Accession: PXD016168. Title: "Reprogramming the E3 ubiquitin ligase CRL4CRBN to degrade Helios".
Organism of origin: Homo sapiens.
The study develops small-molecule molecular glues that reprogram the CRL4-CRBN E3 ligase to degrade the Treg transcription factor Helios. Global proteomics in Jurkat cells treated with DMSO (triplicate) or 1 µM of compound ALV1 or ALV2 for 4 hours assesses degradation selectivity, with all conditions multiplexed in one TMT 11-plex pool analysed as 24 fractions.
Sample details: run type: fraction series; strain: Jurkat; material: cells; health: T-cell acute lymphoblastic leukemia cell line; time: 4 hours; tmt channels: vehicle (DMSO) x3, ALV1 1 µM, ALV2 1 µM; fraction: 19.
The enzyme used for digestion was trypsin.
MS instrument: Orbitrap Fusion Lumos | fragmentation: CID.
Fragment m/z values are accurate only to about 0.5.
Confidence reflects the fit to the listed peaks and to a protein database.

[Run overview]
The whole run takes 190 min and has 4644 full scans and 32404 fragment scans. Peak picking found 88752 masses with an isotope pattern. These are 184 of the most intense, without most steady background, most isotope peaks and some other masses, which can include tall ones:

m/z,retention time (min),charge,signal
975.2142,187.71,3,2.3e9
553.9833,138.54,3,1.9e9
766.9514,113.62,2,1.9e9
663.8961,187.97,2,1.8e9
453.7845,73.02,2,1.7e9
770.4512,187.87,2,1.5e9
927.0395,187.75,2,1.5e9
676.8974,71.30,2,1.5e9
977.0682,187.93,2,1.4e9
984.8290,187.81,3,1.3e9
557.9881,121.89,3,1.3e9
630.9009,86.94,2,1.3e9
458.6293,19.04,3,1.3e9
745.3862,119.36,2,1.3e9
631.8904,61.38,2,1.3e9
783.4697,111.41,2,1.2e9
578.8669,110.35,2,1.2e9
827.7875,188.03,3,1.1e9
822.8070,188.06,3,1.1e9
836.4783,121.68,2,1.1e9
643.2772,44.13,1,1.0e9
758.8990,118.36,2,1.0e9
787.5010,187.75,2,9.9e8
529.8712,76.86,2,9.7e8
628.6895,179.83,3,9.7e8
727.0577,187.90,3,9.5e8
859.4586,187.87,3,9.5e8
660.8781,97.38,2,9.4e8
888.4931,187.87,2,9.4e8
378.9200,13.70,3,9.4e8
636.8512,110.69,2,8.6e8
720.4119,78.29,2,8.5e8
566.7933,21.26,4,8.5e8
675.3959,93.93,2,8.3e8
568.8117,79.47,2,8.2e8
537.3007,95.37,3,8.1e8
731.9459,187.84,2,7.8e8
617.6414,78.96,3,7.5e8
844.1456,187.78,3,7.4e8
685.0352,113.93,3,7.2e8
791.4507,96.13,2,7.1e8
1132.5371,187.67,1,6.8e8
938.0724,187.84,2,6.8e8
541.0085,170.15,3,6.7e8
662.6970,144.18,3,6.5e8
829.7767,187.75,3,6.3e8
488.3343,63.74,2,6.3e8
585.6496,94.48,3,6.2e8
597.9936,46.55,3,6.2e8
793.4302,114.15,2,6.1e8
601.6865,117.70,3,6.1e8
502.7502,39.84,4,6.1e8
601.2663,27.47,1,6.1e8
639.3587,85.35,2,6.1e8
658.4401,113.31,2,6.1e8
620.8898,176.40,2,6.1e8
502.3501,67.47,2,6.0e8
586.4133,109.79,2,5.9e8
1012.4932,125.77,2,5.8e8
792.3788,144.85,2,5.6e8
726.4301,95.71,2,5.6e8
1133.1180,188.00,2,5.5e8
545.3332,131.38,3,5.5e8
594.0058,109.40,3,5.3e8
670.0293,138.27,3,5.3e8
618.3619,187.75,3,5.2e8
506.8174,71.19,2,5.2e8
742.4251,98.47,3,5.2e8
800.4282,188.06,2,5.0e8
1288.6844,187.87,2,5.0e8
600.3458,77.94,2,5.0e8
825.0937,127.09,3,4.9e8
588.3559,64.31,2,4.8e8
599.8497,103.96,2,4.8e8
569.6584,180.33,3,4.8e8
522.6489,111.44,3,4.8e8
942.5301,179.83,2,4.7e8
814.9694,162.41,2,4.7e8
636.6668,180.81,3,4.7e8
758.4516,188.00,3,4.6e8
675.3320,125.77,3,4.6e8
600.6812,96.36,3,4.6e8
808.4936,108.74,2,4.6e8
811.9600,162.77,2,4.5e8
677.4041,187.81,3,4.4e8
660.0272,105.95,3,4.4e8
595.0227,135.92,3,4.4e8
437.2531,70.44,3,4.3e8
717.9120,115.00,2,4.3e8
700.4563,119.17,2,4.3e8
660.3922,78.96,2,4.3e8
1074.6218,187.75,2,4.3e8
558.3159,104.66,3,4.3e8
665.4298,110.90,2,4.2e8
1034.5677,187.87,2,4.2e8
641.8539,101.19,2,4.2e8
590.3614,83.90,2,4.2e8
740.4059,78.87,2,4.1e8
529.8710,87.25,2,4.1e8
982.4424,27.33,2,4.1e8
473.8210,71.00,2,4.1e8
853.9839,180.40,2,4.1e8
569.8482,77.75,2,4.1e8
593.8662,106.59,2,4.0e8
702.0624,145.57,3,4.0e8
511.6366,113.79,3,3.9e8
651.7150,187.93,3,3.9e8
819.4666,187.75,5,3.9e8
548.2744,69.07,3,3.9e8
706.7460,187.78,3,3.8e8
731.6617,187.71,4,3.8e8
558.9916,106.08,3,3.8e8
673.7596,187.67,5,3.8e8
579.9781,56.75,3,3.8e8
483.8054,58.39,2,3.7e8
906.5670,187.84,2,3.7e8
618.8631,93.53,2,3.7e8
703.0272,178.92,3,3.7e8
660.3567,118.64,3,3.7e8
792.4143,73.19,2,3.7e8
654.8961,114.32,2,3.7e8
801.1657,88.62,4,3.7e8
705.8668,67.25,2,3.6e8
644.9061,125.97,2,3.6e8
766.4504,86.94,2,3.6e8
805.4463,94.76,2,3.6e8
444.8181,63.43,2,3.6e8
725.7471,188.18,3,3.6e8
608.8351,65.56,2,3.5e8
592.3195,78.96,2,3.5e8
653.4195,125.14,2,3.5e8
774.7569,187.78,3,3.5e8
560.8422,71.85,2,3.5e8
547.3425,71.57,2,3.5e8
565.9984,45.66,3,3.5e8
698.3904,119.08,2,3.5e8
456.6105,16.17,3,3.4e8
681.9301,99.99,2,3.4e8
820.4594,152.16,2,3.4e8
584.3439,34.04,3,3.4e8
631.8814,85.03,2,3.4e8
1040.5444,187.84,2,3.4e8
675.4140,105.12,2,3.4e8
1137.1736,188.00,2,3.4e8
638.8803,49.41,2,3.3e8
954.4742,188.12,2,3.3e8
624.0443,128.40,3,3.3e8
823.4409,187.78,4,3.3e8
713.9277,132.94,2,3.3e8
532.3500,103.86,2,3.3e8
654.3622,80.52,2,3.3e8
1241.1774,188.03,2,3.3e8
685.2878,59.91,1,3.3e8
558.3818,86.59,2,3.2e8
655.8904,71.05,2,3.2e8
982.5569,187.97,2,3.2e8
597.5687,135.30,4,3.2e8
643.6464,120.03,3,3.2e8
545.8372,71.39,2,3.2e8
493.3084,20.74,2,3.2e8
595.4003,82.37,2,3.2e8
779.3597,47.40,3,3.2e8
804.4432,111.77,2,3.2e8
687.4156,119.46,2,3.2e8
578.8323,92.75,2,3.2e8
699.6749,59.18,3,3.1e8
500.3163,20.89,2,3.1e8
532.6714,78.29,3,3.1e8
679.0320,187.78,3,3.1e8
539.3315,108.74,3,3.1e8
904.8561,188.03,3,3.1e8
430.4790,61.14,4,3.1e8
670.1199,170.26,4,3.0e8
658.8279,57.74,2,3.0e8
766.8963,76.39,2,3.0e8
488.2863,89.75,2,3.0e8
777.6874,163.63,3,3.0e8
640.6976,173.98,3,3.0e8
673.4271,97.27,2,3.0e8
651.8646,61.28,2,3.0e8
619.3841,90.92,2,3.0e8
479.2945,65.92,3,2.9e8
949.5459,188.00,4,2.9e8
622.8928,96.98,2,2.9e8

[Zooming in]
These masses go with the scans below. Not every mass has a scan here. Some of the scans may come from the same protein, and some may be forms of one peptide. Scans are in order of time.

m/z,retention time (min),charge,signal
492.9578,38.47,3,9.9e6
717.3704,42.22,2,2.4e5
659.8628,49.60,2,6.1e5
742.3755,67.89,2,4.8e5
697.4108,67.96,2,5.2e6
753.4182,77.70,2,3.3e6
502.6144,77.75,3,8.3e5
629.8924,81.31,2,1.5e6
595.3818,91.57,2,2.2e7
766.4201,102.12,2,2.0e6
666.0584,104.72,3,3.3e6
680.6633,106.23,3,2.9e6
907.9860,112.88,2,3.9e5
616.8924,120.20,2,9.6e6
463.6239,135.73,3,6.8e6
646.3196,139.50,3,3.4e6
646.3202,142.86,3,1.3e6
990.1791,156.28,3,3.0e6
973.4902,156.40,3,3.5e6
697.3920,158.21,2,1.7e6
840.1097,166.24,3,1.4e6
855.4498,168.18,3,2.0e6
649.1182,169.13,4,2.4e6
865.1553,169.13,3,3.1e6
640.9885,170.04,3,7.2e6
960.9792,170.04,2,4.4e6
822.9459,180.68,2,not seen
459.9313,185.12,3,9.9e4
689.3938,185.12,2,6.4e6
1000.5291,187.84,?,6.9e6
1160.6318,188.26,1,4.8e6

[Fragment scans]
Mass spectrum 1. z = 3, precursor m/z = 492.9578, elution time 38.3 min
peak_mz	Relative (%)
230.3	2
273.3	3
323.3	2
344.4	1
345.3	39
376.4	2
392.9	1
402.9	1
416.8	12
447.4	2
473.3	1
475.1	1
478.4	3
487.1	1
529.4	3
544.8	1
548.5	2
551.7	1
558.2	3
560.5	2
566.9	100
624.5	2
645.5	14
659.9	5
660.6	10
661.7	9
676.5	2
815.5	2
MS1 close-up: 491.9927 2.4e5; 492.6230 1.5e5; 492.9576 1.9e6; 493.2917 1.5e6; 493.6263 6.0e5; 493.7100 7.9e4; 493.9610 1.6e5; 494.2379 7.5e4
Peak annotations:
| m/z | ion |
|---|---|
| 345.3 | b1 |
| 416.8 | b5++ |
| 447.4 | y2 |
| 529.4 | b3 |
| 558.2 | y8-H2O++ |
| 566.9 | y8++ |
| 645.5 | y4 |
| 676.5 | b4 |
Plausible peptides:
* [TMT6plex]-DPSFRPTAK[TMT6plex]	near certain

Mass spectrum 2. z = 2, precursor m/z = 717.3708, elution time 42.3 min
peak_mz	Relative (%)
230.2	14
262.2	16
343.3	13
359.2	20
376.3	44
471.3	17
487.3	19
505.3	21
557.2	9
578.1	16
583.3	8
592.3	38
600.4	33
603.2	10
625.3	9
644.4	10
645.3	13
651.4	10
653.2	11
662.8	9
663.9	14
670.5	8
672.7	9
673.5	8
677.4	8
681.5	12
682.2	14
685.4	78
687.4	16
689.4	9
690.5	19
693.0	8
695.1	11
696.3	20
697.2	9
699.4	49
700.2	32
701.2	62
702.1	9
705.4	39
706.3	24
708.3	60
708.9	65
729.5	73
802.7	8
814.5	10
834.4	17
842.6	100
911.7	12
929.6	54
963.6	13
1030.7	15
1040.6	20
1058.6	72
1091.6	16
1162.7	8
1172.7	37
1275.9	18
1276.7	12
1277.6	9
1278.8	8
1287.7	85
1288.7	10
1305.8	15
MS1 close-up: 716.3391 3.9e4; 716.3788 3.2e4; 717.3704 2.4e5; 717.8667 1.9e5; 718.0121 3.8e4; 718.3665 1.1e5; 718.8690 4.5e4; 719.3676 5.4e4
Peak annotations: -
Plausible peptides: no peptide assigned

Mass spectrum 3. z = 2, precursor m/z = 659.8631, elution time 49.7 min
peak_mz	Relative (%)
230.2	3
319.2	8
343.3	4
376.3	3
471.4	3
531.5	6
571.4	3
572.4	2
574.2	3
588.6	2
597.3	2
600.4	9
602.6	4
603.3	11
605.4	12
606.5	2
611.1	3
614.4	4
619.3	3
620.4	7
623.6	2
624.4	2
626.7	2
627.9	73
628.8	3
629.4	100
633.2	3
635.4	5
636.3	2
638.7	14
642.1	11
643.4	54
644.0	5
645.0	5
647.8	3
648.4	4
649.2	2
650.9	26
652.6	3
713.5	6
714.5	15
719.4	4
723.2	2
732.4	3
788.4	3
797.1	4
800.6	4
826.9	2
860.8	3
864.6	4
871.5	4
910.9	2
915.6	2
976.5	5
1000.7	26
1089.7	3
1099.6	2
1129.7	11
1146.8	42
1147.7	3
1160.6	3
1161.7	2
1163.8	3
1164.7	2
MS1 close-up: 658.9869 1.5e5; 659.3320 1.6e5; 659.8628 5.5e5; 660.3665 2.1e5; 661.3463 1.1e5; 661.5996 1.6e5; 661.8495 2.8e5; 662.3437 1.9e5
Peak annotations: -
Plausible peptides: no confident match

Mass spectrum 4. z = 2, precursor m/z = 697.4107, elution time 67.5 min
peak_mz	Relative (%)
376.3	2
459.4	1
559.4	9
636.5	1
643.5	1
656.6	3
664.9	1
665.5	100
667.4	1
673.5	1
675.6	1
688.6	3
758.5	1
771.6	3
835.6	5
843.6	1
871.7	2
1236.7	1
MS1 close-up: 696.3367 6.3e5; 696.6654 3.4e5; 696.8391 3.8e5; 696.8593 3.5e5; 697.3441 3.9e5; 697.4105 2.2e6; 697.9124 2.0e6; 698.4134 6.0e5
Peak annotations:
| m/z | ion |
|---|---|
| 376.3 | y1 |
| 559.4 | b3 |
| 636.5 | y3 |
| 688.6 | prec-H2O++ |
| 758.5 | b5 |
| 835.6 | y5 |
| 871.7 | b6 |
Plausible peptides:
* [TMT6plex]-TLDQAIM[Oxidation]K[TMT6plex]	very likely

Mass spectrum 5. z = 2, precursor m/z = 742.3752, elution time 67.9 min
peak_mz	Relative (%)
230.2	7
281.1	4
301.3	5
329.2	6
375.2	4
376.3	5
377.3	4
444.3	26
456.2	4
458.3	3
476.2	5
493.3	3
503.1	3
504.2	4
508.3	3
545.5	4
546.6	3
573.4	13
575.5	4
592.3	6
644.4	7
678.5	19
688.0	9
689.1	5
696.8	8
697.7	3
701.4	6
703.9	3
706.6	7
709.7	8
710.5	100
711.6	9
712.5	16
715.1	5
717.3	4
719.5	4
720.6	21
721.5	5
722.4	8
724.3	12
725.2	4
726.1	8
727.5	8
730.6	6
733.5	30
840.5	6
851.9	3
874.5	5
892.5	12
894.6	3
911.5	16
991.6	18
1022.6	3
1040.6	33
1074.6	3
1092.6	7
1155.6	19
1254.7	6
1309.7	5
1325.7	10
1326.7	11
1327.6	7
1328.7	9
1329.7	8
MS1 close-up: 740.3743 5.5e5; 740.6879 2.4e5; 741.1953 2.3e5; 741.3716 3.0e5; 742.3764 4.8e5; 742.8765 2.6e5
Peak annotations:
| m/z | ion |
|---|---|
| 301.3 | a1 |
| 329.2 | b1 |
| 375.2 | y3-NH3 |
| 444.3 | b2 |
| 476.2 | y4-NH3 |
| 493.3 | y4 |
| 545.5 | a3 |
| 573.4 | b3 |
| 592.3 | y5 |
| 644.4 | b4 |
| 722.4 | y6-NH3 |
| 727.5 | b5-H2O |
| 733.5 | prec-H2O++ |
| 840.5 | y7 |
| 874.5 | b6-H2O |
| 892.5 | b6 |
| 911.5 | y8 |
| 991.6 | b7 |
| 1022.6 | y9-H2O |
| 1040.6 | y9 |
| 1074.6 | b8-H2O |
| 1092.6 | b8 |
| 1155.6 | y10 |
| 1309.7 | b10 |
Plausible peptides:
* [TMT6plex]-VDEATFVTGC[Carbamidomethyl]R	near certain

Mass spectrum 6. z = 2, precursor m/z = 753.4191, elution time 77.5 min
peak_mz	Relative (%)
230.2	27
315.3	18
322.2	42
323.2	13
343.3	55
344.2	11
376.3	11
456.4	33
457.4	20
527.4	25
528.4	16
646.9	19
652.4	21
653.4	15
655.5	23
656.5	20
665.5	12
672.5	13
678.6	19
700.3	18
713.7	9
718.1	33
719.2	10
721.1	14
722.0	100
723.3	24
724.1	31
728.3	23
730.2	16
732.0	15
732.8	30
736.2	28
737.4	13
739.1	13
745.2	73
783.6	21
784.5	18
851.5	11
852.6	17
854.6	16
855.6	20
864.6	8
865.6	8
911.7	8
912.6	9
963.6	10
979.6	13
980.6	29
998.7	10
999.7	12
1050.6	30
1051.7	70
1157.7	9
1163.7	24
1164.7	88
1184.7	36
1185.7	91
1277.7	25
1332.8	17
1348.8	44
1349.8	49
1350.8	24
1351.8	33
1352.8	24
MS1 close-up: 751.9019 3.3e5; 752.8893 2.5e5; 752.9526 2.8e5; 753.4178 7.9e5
Peak annotations:
| m/z | ion |
|---|---|
| 315.3 | a1 |
| 322.2 | y2 |
| 343.3 | b1 |
| 456.4 | b2 |
| 527.4 | b3 |
| 652.4 | y6 |
| 655.5 | b4 |
| 783.6 | b5 |
| 851.5 | y8 |
| 854.6 | b6 |
| 911.7 | b7 |
| 979.6 | y9 |
| 980.6 | b8-H2O |
| 998.7 | b8 |
| 1050.6 | y10 |
| 1163.7 | y11 |
| 1184.7 | b10 |
Plausible peptides:
* [TMT6plex]-LLAQQAGSGEFR	near certain

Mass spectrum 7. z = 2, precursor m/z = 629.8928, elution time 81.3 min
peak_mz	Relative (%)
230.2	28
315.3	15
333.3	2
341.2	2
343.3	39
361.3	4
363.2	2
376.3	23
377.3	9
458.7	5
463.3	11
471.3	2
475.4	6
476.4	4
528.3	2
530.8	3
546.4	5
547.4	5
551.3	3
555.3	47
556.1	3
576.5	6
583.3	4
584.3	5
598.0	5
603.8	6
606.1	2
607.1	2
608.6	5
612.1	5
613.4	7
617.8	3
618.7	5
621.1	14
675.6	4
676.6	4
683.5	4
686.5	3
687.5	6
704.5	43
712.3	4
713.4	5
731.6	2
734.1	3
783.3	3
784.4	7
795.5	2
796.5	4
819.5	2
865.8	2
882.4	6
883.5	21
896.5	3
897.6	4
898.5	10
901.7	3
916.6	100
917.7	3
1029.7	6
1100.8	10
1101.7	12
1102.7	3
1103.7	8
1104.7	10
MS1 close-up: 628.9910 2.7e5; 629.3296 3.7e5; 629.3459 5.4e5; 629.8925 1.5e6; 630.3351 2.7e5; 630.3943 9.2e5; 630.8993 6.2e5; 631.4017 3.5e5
Peak annotations:
| m/z | ion |
|---|---|
| 315.3 | a1 |
| 343.3 | b1 |
| 376.3 | y1 |
| 377.3 | y1 13C |
| 463.3 | y2 |
| 555.3 | b3 |
| 576.5 | y3 |
| 621.1 | prec-H2O++ |
| 683.5 | b4 |
| 686.5 | y4-H2O |
| 687.5 | y4-NH3 |
| 704.5 | y4 |
| 796.5 | b5 |
| 819.5 | y5 |
| 883.5 | b6 |
| 898.5 | y6-H2O |
| 916.6 | y6 |
| 917.7 | y6 13C |
Plausible peptides:
* [TMT6plex]-LPDQLSK[TMT6plex]	near certain

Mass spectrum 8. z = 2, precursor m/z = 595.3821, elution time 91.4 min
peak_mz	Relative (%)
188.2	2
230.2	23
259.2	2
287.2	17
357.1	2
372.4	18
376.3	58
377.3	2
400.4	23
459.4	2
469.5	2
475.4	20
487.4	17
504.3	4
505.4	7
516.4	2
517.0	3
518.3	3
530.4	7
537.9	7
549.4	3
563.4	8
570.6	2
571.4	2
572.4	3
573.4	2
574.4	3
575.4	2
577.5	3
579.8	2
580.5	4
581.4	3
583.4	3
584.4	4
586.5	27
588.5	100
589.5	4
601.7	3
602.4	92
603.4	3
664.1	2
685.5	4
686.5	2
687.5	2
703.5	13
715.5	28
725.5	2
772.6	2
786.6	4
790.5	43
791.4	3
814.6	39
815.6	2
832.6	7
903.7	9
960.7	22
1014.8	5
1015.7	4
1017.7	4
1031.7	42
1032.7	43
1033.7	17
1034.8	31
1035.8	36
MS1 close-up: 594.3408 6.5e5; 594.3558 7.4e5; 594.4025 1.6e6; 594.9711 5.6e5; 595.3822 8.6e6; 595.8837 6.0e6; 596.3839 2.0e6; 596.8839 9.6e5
Peak annotations:
| m/z | ion |
|---|---|
| 259.2 | a1 |
| 287.2 | b1 |
| 372.4 | a2 |
| 376.3 | y1 |
| 377.3 | y1 13C |
| 400.4 | b2 |
| 459.4 | a3 |
| 475.4 | y2 |
| 487.4 | b3 |
| 574.4 | a4 |
| 584.4 | b4-H2O |
| 586.5 | prec-H2O++ |
| 588.5 | y3 |
| 589.5 | y3 13C |
| 602.4 | b4 |
| 603.4 | b4 13C |
| 685.5 | y4-H2O |
| 703.5 | y4 |
| 715.5 | b5 |
| 772.6 | y5-H2O |
| 786.6 | a6 |
| 790.5 | y5 |
| 791.4 | y5 13C |
| 814.6 | b6 |
| 815.6 | b6 13C |
| 903.7 | y6 |
Plausible peptides:
* [TMT6plex]-GISDLVK[TMT6plex]	near certain

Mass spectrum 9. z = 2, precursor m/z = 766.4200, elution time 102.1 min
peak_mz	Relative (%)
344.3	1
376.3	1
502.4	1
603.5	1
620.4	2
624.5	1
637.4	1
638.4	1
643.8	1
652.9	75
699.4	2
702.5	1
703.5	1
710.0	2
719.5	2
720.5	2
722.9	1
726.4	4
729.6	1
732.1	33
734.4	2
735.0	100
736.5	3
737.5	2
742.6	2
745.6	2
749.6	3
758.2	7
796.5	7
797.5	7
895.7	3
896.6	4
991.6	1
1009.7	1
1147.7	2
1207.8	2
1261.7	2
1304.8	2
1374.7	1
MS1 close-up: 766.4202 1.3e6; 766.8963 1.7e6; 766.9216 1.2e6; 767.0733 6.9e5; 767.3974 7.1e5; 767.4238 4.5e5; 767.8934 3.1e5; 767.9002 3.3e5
Peak annotations:
| m/z | ion |
|---|---|
| 637.4 | b6 |
| 719.5 | b7-NH3 |
| 736.5 | b7 |
| 796.5 | y5 |
| 895.7 | y6 |
Plausible peptides:
* NNPPTLVGDFTK[TMT6plex]	likely

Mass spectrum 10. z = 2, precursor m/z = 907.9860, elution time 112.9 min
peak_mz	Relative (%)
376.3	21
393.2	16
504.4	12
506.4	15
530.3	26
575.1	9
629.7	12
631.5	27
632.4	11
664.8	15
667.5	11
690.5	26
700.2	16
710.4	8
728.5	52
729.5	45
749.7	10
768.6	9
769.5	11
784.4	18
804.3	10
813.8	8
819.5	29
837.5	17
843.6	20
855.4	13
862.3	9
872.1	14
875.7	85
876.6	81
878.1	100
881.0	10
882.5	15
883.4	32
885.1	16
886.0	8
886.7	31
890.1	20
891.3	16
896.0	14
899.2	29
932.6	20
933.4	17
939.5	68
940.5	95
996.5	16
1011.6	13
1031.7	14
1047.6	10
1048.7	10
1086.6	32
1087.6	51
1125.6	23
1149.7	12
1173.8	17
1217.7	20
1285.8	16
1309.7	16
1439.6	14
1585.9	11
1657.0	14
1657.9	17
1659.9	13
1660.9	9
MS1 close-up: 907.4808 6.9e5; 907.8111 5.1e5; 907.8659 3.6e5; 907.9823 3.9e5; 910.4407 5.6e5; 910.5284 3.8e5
Peak annotations:
| m/z | ion |
|---|---|
| 376.3 | y1 |
| 393.2 | b1 |
| 506.4 | b2 |
| 575.1 | y9++ |
| 631.5 | y4 |
| 632.4 | y4 13C |
| 728.5 | y5 |
| 875.7 | y6 |
| 939.5 | b6 |
| 1047.6 | y8 |
| 1086.6 | b7 |
| 1309.7 | a10 |
Plausible peptides:
* [TMT6plex]-YIC[Carbamidomethyl]TGDFPPGTK[TMT6plex] selected as M+1	near certain

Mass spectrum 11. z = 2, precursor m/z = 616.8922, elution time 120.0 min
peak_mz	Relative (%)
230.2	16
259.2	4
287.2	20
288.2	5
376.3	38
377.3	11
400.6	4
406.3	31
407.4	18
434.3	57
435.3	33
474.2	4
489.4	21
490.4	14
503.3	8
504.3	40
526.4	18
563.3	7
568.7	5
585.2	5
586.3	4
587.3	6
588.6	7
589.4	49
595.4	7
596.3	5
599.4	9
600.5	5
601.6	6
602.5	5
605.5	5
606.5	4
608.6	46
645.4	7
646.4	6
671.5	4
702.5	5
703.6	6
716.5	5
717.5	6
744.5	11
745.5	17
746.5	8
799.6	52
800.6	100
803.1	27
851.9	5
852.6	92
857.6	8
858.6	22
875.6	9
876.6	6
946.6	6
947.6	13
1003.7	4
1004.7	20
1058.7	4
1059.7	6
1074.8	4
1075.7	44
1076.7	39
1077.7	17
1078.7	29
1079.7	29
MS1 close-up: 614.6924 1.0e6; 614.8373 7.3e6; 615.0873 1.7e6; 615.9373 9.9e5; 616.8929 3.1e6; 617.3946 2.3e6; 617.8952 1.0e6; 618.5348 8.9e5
Peak annotations:
| m/z | ion |
|---|---|
| 259.2 | a1 |
| 287.2 | b1 |
| 376.3 | y1 |
| 377.3 | y1 13C |
| 406.3 | a2 |
| 434.3 | b2 |
| 489.4 | y2 |
| 503.3 | a3 |
| 588.6 | y3 |
| 645.4 | b4 |
| 702.5 | y4 |
| 716.5 | a5 |
| 744.5 | b5 |
| 799.6 | y5 |
| 857.6 | b6 |
| 946.6 | y6 |
Plausible peptides:
* [TMT6plex]-GFPNVLK[TMT6plex]	near certain

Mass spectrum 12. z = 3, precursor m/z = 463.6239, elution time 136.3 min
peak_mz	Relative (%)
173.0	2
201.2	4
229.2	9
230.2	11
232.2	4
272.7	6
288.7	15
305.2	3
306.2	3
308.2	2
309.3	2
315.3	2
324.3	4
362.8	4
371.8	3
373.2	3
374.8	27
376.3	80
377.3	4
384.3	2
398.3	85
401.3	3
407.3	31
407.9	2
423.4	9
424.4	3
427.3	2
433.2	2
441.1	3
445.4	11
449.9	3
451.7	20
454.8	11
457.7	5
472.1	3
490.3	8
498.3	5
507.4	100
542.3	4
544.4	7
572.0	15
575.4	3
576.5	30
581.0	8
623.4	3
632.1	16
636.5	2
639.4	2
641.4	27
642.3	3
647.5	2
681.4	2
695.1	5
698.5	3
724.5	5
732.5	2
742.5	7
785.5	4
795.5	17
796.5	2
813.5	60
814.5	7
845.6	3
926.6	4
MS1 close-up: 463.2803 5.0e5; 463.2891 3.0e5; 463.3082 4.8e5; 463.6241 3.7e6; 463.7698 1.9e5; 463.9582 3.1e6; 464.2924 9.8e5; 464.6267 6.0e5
Peak annotations:
| m/z | ion |
|---|---|
| 201.2 | a2 |
| 229.2 | b2 |
| 232.2 | y2++ |
| 288.7 | y3++ |
| 371.8 | b7++ |
| 374.8 | y5++ |
| 376.3 | y1 |
| 377.3 | y1 13C |
| 398.3 | b8-H2O++ |
| 407.3 | b8++ |
| 445.4 | y2-H2O |
| 454.8 | b9-H2O++ |
| 507.4 | b10++ |
| 542.3 | b5 |
| 572.0 | y9-H2O++ |
| 576.5 | y3 |
| 581.0 | y9++ |
| 623.4 | b6-H2O |
| 641.4 | b6 |
| 642.3 | b6 13C |
| 647.5 | y4 |
| 724.5 | b7-H2O |
| 742.5 | b7 |
| 795.5 | b8-H2O |
| 796.5 | b8-H2O 13C |
| 813.5 | b8 |
| 814.5 | b8 13C |
| 926.6 | b9 |
Plausible peptides:
* VESLLVTAISK[TMT6plex]	near certain

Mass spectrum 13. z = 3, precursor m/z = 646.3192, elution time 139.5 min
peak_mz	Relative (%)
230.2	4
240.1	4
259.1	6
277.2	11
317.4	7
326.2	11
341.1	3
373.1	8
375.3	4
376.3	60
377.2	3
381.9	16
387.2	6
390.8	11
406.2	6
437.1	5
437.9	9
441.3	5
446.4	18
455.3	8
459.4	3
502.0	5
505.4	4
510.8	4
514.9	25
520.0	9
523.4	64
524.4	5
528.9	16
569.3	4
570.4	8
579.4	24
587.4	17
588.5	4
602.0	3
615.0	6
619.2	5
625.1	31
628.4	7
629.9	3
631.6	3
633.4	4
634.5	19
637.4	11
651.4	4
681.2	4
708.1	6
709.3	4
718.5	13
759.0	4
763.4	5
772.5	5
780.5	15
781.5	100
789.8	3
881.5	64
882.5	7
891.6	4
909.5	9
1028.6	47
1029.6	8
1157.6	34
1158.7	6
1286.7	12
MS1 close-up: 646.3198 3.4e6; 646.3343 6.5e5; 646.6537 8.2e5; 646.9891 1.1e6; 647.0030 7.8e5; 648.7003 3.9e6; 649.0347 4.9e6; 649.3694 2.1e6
Peak annotations:
| m/z | ion |
|---|---|
| 326.2 | y3++ |
| 376.3 | y1 |
| 377.2 | y1 13C |
| 390.8 | y4++ |
| 441.3 | b5++ |
| 446.4 | a2 |
| 455.3 | y5++ |
| 505.4 | y2-H2O |
| 514.9 | b6++ |
| 520.0 | y6-H2O++ |
| 523.4 | y2 |
| 524.4 | y2 13C |
| 528.9 | y6++ |
| 570.4 | b7-H2O++ |
| 579.4 | b7++ |
| 633.4 | y3-H2O |
| 634.5 | y3-NH3 |
| 651.4 | y3 |
| 708.1 | b9++ |
| 718.5 | b4 |
| 763.4 | y4-NH3 |
| 772.5 | b10-H2O++ |
| 780.5 | y4 |
| 781.5 | b10++ |
| 881.5 | b5 |
| 882.5 | b5 13C |
| 909.5 | y5 |
| 1028.6 | b6 |
| 1029.6 | b6 13C |
| 1157.6 | b7 |
| 1158.7 | b7 13C |
| 1286.7 | b8 |
Plausible peptides:
* [TMT6plex]-MLDEYFEEQM[Oxidation]K[TMT6plex]	near certain

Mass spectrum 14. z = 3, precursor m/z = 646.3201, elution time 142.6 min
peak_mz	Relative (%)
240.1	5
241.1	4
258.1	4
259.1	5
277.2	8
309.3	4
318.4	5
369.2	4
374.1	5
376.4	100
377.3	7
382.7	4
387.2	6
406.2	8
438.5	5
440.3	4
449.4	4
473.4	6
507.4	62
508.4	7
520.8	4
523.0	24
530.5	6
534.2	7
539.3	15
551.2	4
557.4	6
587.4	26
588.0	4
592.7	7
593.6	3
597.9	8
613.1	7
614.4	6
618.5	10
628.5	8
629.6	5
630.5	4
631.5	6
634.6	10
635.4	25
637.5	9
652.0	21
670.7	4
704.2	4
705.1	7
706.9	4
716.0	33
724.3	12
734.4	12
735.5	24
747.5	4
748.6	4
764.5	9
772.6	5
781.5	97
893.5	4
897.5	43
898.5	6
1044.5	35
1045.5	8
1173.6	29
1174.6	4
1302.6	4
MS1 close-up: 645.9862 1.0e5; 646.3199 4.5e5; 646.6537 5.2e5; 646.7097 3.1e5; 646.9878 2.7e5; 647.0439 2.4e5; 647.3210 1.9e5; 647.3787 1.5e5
Peak annotations:
| m/z | ion |
|---|---|
| 318.4 | y3++ |
| 376.4 | y1 |
| 440.3 | b5-H2O++ |
| 449.4 | b5++ |
| 507.4 | y2 |
| 508.4 | y2 13C |
| 520.8 | y6++ |
| 523.0 | b6++ |
| 587.4 | b3-H2O or b7++ |
| 635.4 | y3 |
| 652.0 | b8++ |
| 706.9 | b9-H2O++ |
| 716.0 | b9++ |
| 724.3 | y9++ |
| 734.4 | b4 |
| 747.5 | y4-NH3 |
| 764.5 | y4 |
| 781.5 | b10++ |
| 893.5 | y5 |
| 897.5 | b5 |
| 898.5 | b5 13C |
| 1044.5 | b6 |
| 1045.5 | b6 13C |
| 1173.6 | b7 |
| 1174.6 | b7 13C |
| 1302.6 | b8 |
Plausible peptides:
* [TMT6plex]-M[Oxidation]LDEYFEEQMK[TMT6plex]	near certain

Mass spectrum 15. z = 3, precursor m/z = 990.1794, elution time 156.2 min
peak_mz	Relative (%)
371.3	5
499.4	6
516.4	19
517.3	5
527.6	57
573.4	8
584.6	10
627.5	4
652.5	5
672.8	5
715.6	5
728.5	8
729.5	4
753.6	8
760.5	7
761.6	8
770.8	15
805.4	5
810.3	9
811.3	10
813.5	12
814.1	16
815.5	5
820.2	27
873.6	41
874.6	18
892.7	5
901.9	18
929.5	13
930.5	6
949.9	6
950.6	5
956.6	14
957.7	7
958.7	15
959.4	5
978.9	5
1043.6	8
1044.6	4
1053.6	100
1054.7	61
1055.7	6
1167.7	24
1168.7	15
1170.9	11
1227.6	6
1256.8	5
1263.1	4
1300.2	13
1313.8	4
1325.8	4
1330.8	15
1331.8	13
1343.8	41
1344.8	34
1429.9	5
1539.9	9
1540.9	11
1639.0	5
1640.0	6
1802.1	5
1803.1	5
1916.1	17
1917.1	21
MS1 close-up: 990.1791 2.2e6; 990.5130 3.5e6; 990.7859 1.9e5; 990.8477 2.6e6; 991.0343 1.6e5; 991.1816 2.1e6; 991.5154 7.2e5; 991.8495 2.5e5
Peak annotations:
| m/z | ion |
|---|---|
| 371.3 | y3 |
| 516.4 | b3 |
| 517.3 | b3 13C |
| 527.6 | y9++ |
| 584.6 | y10++ |
| 627.5 | y5 |
| 715.6 | y12++ |
| 728.5 | y6 |
| 729.5 | y6 13C |
| 760.5 | b5 |
| 761.6 | b13-H2O++ |
| 770.8 | b13++ |
| 811.3 | b14-H2O++ |
| 813.5 | y14++ |
| 820.2 | b14++ |
| 873.6 | b6 |
| 874.6 | b6 13C |
| 892.7 | b15-H2O++ |
| 901.9 | b15++ |
| 956.6 | y8 |
| 957.7 | y8 13C |
| 958.7 | b16++ |
| 1053.6 | y9 |
| 1054.7 | y9 13C |
| 1167.7 | y10 |
| 1168.7 | y10 13C |
| 1256.8 | b10 |
| 1313.8 | y11-NH3 |
| 1325.8 | b11-H2O |
| 1330.8 | y11 |
| 1331.8 | y11 13C |
| 1343.8 | b11 |
| 1344.8 | b11 13C |
| 1429.9 | y12 |
| 1539.9 | b13 |
| 1639.0 | b14 |
| 1640.0 | b14 13C |
| 1802.1 | b15 |
| 1803.1 | b15 13C |
| 1916.1 | b16 |
| 1917.1 | b16 13C |
Plausible peptides:
* [TMT6plex]-TGQPFINPDGSPVVYNPPMTQQPVR	near certain

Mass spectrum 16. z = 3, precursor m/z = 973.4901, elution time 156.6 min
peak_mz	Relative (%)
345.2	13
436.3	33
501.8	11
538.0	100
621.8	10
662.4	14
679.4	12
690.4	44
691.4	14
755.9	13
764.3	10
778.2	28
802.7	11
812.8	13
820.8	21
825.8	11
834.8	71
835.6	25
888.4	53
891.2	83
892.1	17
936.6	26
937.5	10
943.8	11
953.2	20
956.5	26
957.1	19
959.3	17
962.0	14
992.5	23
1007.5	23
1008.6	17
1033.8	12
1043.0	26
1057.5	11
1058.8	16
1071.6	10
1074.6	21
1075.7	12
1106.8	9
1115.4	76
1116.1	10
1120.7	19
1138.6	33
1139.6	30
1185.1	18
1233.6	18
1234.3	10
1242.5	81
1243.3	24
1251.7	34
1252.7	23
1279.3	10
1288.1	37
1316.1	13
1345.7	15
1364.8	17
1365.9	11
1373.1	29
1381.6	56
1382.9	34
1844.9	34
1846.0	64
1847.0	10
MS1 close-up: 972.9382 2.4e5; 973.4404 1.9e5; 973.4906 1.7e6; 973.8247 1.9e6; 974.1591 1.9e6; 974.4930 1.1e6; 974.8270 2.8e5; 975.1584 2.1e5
Peak annotations:
| m/z | ion |
|---|---|
| 345.2 | b1 |
| 436.3 | y3 |
| 538.0 | b7++ |
| 621.8 | b9++ |
| 662.4 | y5-NH3 or a4 |
| 679.4 | y5 |
| 690.4 | b4 |
| 691.4 | b4 13C |
| 778.2 | b13++ or y6 |
| 834.8 | b14++ |
| 891.2 | b15++ |
| 936.6 | y8 |
| 937.5 | y8 13C |
| 956.5 | b16++ |
| 992.5 | b17++ |
| 1007.5 | y9 |
| 1008.6 | y9 13C |
| 1033.8 | b18-H2O++ |
| 1043.0 | b18++ |
| 1057.5 | b7-NH3 |
| 1058.8 | y20++ |
| 1074.6 | b7 |
| 1075.7 | b7 13C |
| 1115.4 | y21++ |
| 1120.7 | b20++ |
| 1138.6 | y10 |
| 1139.6 | y10 13C |
| 1242.5 | b22++ or b9 |
| 1251.7 | y11 |
| 1252.7 | y11 13C |
| 1288.1 | y24++ |
| 1316.1 | b23++ |
| 1364.8 | y12 |
| 1365.9 | y12 13C |
| 1373.1 | b24++ |
| 1844.9 | y18 |
Plausible peptides:
* [TMT6plex]-DSEELRDPAGPGTLIMATGVQDFNR	near certain

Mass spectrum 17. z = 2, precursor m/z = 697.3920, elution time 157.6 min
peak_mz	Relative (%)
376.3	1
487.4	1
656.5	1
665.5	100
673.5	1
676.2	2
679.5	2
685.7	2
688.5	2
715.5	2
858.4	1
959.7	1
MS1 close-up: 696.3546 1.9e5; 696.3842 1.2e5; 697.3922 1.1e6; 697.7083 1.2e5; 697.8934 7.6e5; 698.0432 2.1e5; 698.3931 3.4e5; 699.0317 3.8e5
Peak annotations:
| m/z | ion |
|---|---|
| 679.5 | y5 |
| 715.5 | b5 |
| 959.7 | b7 |
Plausible peptides:
* [TMT6plex]-SAVVEMLIM[Oxidation]R	likely
* [TMT6plex]-SAVVEM[Oxidation]LIMR	long shot

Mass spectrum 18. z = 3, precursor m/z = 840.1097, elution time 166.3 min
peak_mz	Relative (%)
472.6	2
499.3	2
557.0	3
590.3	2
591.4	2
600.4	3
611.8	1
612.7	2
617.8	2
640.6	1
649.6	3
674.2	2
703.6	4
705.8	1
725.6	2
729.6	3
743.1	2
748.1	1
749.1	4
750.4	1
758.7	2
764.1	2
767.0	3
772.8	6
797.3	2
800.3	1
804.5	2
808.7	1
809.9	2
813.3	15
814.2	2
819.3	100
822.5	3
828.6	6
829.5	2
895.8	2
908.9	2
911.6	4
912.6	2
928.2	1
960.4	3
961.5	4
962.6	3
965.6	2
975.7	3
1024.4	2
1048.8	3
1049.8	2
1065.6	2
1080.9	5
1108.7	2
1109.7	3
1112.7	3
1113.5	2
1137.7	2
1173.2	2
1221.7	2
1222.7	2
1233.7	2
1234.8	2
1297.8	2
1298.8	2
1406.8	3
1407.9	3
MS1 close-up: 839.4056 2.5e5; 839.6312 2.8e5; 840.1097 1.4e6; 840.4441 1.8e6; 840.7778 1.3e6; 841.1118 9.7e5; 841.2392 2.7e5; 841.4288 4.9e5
Peak annotations:
| m/z | ion |
|---|---|
| 557.0 | y9++ |
| 590.3 | b3 |
| 600.4 | y5 |
| 649.6 | y11++ |
| 703.6 | b4 |
| 729.6 | y6 |
| 828.6 | y7 |
| 829.5 | y7 13C |
| 961.5 | b8 |
| 962.6 | b8 13C |
| 975.7 | y8 |
| 1108.7 | b9 |
| 1112.7 | y9 |
| 1113.5 | y9 13C |
| 1221.7 | b10 |
| 1222.7 | b10 13C |
| 1297.8 | y11 |
| 1298.8 | y11 13C |
| 1406.8 | b12 |
Plausible peptides:
* [TMT6plex]-C[Carbamidomethyl]TVIGGSGFLGQHM[Oxidation]VEQLLAR	near certain

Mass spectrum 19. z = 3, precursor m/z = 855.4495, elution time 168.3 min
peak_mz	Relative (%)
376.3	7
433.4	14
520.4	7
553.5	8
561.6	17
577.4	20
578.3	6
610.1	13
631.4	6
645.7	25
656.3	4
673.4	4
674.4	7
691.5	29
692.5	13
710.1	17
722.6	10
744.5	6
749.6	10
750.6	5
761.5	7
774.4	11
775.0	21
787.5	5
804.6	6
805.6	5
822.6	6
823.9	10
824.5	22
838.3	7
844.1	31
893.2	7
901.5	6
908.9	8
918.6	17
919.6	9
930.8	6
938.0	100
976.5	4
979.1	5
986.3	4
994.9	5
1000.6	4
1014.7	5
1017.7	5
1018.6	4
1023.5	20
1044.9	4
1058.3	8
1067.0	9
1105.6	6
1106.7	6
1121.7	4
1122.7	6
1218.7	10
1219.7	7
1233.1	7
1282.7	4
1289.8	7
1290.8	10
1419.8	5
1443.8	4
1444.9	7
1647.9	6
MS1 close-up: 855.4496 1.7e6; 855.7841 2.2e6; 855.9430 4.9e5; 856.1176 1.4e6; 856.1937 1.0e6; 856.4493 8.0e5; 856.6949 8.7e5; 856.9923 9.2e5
Peak annotations:
| m/z | ion |
|---|---|
| 376.3 | y1 |
| 433.4 | y2 |
| 520.4 | y3 |
| 577.4 | y4 |
| 578.3 | y4 13C |
| 610.1 | b10++ |
| 645.7 | b11++ |
| 673.4 | y5-H2O |
| 691.5 | y5 |
| 692.5 | y5 13C |
| 710.1 | b12++ |
| 761.5 | b5 |
| 774.4 | b13++ |
| 787.5 | y6-NH3 |
| 804.6 | y6 |
| 823.9 | b14++ |
| 901.5 | y7-NH3 |
| 918.6 | y7 |
| 919.6 | y7 13C |
| 976.5 | b8 |
| 1000.6 | y8-NH3 |
| 1017.7 | y8 |
| 1018.6 | y8 13C |
| 1023.5 | b18++ |
| 1067.0 | b19++ |
| 1105.6 | b9 |
| 1218.7 | b10 |
| 1219.7 | b10 13C |
| 1289.8 | b11 |
Plausible peptides:
* [TMT6plex]-TADMLGSAELAEEVNLNGSGK[TMT6plex]	near certain

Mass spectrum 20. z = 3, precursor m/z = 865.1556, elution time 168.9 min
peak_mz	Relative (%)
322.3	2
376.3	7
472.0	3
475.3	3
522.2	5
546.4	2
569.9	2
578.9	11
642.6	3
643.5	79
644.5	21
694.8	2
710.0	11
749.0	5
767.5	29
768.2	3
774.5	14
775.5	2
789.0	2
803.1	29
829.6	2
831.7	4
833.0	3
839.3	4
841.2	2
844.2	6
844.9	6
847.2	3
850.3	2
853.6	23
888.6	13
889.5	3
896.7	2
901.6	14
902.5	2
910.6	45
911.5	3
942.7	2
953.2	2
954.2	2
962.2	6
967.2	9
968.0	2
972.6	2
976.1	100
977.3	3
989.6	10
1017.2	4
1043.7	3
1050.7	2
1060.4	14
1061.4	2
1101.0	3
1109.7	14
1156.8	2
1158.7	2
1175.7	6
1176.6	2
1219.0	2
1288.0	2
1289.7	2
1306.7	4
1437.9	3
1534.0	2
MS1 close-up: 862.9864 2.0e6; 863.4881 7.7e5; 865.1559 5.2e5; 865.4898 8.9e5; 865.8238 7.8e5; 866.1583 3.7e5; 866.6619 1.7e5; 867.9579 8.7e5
Peak annotations:
| m/z | ion |
|---|---|
| 376.3 | y1 |
| 472.0 | b5++ |
| 475.3 | y2 |
| 546.4 | y3 |
| 578.9 | b7++ |
| 643.5 | y4 |
| 710.0 | b9++ |
| 767.5 | b10++ |
| 774.5 | y5 |
| 775.5 | y5 13C |
| 803.1 | b11++ |
| 853.6 | b12++ |
| 888.6 | y6 |
| 889.5 | y6 13C |
| 901.6 | b13-H2O++ |
| 910.6 | b13++ |
| 942.7 | b5 |
| 967.2 | b14-H2O++ or y16-NH3++ |
| 972.6 | y7-NH3 |
| 989.6 | y7 |
| 1043.7 | b6 |
| 1060.4 | b16++ |
| 1109.7 | b17++ |
| 1156.8 | b7 |
| 1175.7 | y9 |
| 1176.6 | y9 13C |
| 1306.7 | y10 |
| 1437.9 | y11 |
| 1534.0 | b10 |
Plausible peptides:
* [TMT6plex]-K[TMT6plex]GQAVTLMMDATNMPAVK[TMT6plex]	near certain

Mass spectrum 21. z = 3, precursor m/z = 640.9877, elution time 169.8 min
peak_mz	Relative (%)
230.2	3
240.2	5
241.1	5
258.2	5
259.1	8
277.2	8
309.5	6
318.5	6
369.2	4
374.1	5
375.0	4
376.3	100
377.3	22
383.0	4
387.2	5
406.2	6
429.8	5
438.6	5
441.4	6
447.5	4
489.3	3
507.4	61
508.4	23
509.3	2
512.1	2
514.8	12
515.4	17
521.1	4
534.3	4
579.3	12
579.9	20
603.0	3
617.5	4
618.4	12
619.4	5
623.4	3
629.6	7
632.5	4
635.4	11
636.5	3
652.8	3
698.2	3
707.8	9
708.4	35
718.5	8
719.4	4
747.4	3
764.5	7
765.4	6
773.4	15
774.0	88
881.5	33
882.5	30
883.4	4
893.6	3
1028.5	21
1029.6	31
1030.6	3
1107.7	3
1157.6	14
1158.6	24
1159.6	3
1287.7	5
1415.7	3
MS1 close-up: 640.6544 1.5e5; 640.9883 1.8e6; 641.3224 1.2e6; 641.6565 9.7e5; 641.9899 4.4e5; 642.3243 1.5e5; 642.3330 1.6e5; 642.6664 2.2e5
Compared with scan 13, the neutral mass is about 15.99 Da lighter. Shared peaks include that scan's b5, b5++, b6, b6++, b7, b7++, b9++ and y1. Shifted by that mass, divided by the ion's charge: that scan's b10++ to 773.4, y2 to 507.4, y3 to 635.4, y3++ to 318.5, y4 to 764.5.
Peak annotations:
| m/z | ion |
|---|---|
| 318.5 | y3++ |
| 376.3 | y1 |
| 377.3 | y1 13C |
| 441.4 | b5++ |
| 447.5 | y5++ |
| 507.4 | y2 |
| 508.4 | y2 13C |
| 514.8 | b6++ |
| 579.3 | b7++ |
| 617.5 | y3-H2O |
| 618.4 | y3-NH3 |
| 619.4 | y3-NH3 13C |
| 635.4 | y3 |
| 636.5 | y3 13C |
| 707.8 | b9++ |
| 718.5 | b4 |
| 719.4 | b4 13C |
| 747.4 | y4-NH3 |
| 764.5 | y4 |
| 773.4 | b10++ |
| 881.5 | b5 |
| 893.6 | y5 |
| 1028.5 | b6 |
| 1157.6 | b7 |
Plausible peptides:
* [TMT6plex]-MLDEYFEEQMK[TMT6plex]	near certain

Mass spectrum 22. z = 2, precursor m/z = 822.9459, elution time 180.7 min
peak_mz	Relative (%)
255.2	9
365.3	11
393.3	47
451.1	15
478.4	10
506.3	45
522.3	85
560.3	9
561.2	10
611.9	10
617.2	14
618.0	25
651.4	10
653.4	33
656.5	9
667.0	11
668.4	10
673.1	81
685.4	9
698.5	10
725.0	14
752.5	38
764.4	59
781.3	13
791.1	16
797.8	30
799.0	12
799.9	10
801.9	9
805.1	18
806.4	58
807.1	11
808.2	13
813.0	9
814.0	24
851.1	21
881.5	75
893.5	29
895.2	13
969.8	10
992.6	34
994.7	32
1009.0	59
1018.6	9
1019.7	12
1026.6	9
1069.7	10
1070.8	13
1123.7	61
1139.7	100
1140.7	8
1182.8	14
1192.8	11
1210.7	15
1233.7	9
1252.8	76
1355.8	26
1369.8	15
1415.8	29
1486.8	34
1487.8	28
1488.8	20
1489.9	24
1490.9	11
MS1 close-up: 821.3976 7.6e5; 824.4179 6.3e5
Peak annotations:
| m/z | ion |
|---|---|
| 255.2 | y2-NH3 |
| 365.3 | a1 |
| 393.3 | b1 |
| 478.4 | a2 |
| 506.3 | b2 |
| 522.3 | y4 |
| 651.4 | y5 |
| 653.4 | b3 |
| 752.5 | b4 |
| 764.4 | y6 |
| 814.0 | prec-H2O++ |
| 881.5 | b5 |
| 893.5 | y7 |
| 992.6 | y8 |
| 994.7 | b6 |
| 1123.7 | b7 |
| 1139.7 | y9 |
| 1140.7 | y9 13C |
| 1210.7 | b8 |
| 1252.8 | y10 |
| 1355.8 | b9-H2O |
Plausible peptides:
* [TMT6plex]-YIFVEIESYPR	near certain

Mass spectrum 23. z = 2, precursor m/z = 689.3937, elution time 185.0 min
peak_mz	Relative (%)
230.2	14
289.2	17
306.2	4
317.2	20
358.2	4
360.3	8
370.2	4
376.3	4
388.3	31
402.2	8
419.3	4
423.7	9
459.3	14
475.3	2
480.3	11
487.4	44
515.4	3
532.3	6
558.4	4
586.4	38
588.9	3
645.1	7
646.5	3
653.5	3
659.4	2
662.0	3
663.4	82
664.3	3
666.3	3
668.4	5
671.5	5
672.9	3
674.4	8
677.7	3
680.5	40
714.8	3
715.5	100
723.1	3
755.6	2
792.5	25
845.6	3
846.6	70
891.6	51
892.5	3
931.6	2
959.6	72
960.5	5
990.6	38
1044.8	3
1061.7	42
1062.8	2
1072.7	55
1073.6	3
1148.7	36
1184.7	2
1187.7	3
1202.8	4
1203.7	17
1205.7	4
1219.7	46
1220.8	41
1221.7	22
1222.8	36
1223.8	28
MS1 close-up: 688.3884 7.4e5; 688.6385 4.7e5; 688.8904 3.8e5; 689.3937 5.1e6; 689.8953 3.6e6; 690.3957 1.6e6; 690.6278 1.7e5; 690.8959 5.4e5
Peak annotations:
| m/z | ion |
|---|---|
| 289.2 | y2-NH3 or a1 |
| 306.2 | y2 |
| 317.2 | b1 |
| 360.3 | a2 |
| 370.2 | b2-H2O |
| 388.3 | b2 |
| 402.2 | y3-NH3 |
| 419.3 | y3 |
| 459.3 | a3 |
| 487.4 | b3 |
| 515.4 | y4-NH3 |
| 532.3 | y4 |
| 558.4 | a4 |
| 586.4 | b4 |
| 646.5 | y5-NH3 |
| 663.4 | y5 |
| 664.3 | y5 13C |
| 680.5 | prec-H2O++ |
| 715.5 | b5 |
| 792.5 | y6 |
| 846.6 | b6 |
| 891.6 | y7 |
| 892.5 | y7 13C |
| 931.6 | a7 |
| 959.6 | b7 |
| 960.5 | b7 13C |
| 990.6 | y8 |
| 1061.7 | y9 |
| 1062.8 | y9 13C |
| 1072.7 | b8 |
| 1073.6 | b8 13C |
| 1203.7 | b9 |
Plausible peptides:
* [TMT6plex]-SAVVEMLIMR	near certain

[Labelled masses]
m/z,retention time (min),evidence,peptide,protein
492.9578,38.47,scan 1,[TMT6plex]-DPSFRPTAK[TMT6plex],STK26
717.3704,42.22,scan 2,unknown,-
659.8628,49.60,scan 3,unknown,-
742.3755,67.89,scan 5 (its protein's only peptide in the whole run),[TMT6plex]-VDEATFVTGC[Carbamidomethyl]R,ZNF551 (rests on one peptide)
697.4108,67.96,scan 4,[TMT6plex]-TLDQAIM[Oxidation]K[TMT6plex],RAD50
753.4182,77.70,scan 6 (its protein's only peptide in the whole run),[TMT6plex]-LLAQQAGSGEFR,CCDC85C (rests on one peptide)
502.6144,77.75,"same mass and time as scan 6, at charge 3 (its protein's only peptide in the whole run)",[TMT6plex]-LLAQQAGSGEFR,CCDC85C (rests on one peptide)
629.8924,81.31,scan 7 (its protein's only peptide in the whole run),[TMT6plex]-LPDQLSK[TMT6plex],RAPGEF2 (rests on one peptide)
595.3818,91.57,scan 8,[TMT6plex]-GISDLVK[TMT6plex],LDHA
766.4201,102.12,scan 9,NNPPTLVGDFTK[TMT6plex] (uncertain),"STK26, if the peptide is right"
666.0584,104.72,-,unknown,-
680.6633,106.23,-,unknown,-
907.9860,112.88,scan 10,[TMT6plex]-YIC[Carbamidomethyl]TGDFPPGTK[TMT6plex] selected as M+1,RAD50
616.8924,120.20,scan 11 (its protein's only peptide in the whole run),[TMT6plex]-GFPNVLK[TMT6plex],MPV17L2 (rests on one peptide)
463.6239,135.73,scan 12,VESLLVTAISK[TMT6plex],DHX15
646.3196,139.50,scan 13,[TMT6plex]-MLDEYFEEQM[Oxidation]K[TMT6plex],DDX27
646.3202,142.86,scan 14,[TMT6plex]-M[Oxidation]LDEYFEEQMK[TMT6plex],DDX27
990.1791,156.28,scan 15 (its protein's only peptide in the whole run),[TMT6plex]-TGQPFINPDGSPVVYNPPMTQQPVR,R3HDM1 (rests on one peptide)
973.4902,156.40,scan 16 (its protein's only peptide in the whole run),[TMT6plex]-DSEELRDPAGPGTLIMATGVQDFNR,GRAMD4 (rests on one peptide)
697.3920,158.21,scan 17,[TMT6plex]-SAVVEMLIM[Oxidation]R (site uncertain),ILK
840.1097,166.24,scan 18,[TMT6plex]-C[Carbamidomethyl]TVIGGSGFLGQHM[Oxidation]VEQLLAR,NSDHL
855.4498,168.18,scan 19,[TMT6plex]-TADMLGSAELAEEVNLNGSGK[TMT6plex],CCT4
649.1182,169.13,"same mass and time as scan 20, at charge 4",[TMT6plex]-K[TMT6plex]GQAVTLMMDATNMPAVK[TMT6plex],FDFT1
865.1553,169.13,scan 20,[TMT6plex]-K[TMT6plex]GQAVTLMMDATNMPAVK[TMT6plex],FDFT1
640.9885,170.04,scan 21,[TMT6plex]-MLDEYFEEQMK[TMT6plex],DDX27
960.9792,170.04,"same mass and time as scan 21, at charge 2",[TMT6plex]-MLDEYFEEQMK[TMT6plex],DDX27
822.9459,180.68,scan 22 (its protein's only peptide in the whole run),[TMT6plex]-YIFVEIESYPR,TIMM21 (rests on one peptide)
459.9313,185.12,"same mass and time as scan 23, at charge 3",[TMT6plex]-SAVVEMLIMR,ILK
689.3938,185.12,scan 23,[TMT6plex]-SAVVEMLIMR,ILK
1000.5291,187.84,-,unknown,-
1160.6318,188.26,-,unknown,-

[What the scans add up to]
- Scans 4 and 10: 2 peptides of DNA repair protein RAD50 (RAD50, Q92878). These scans cover residues 51-62 and 1127-1134 of its 1312 residues.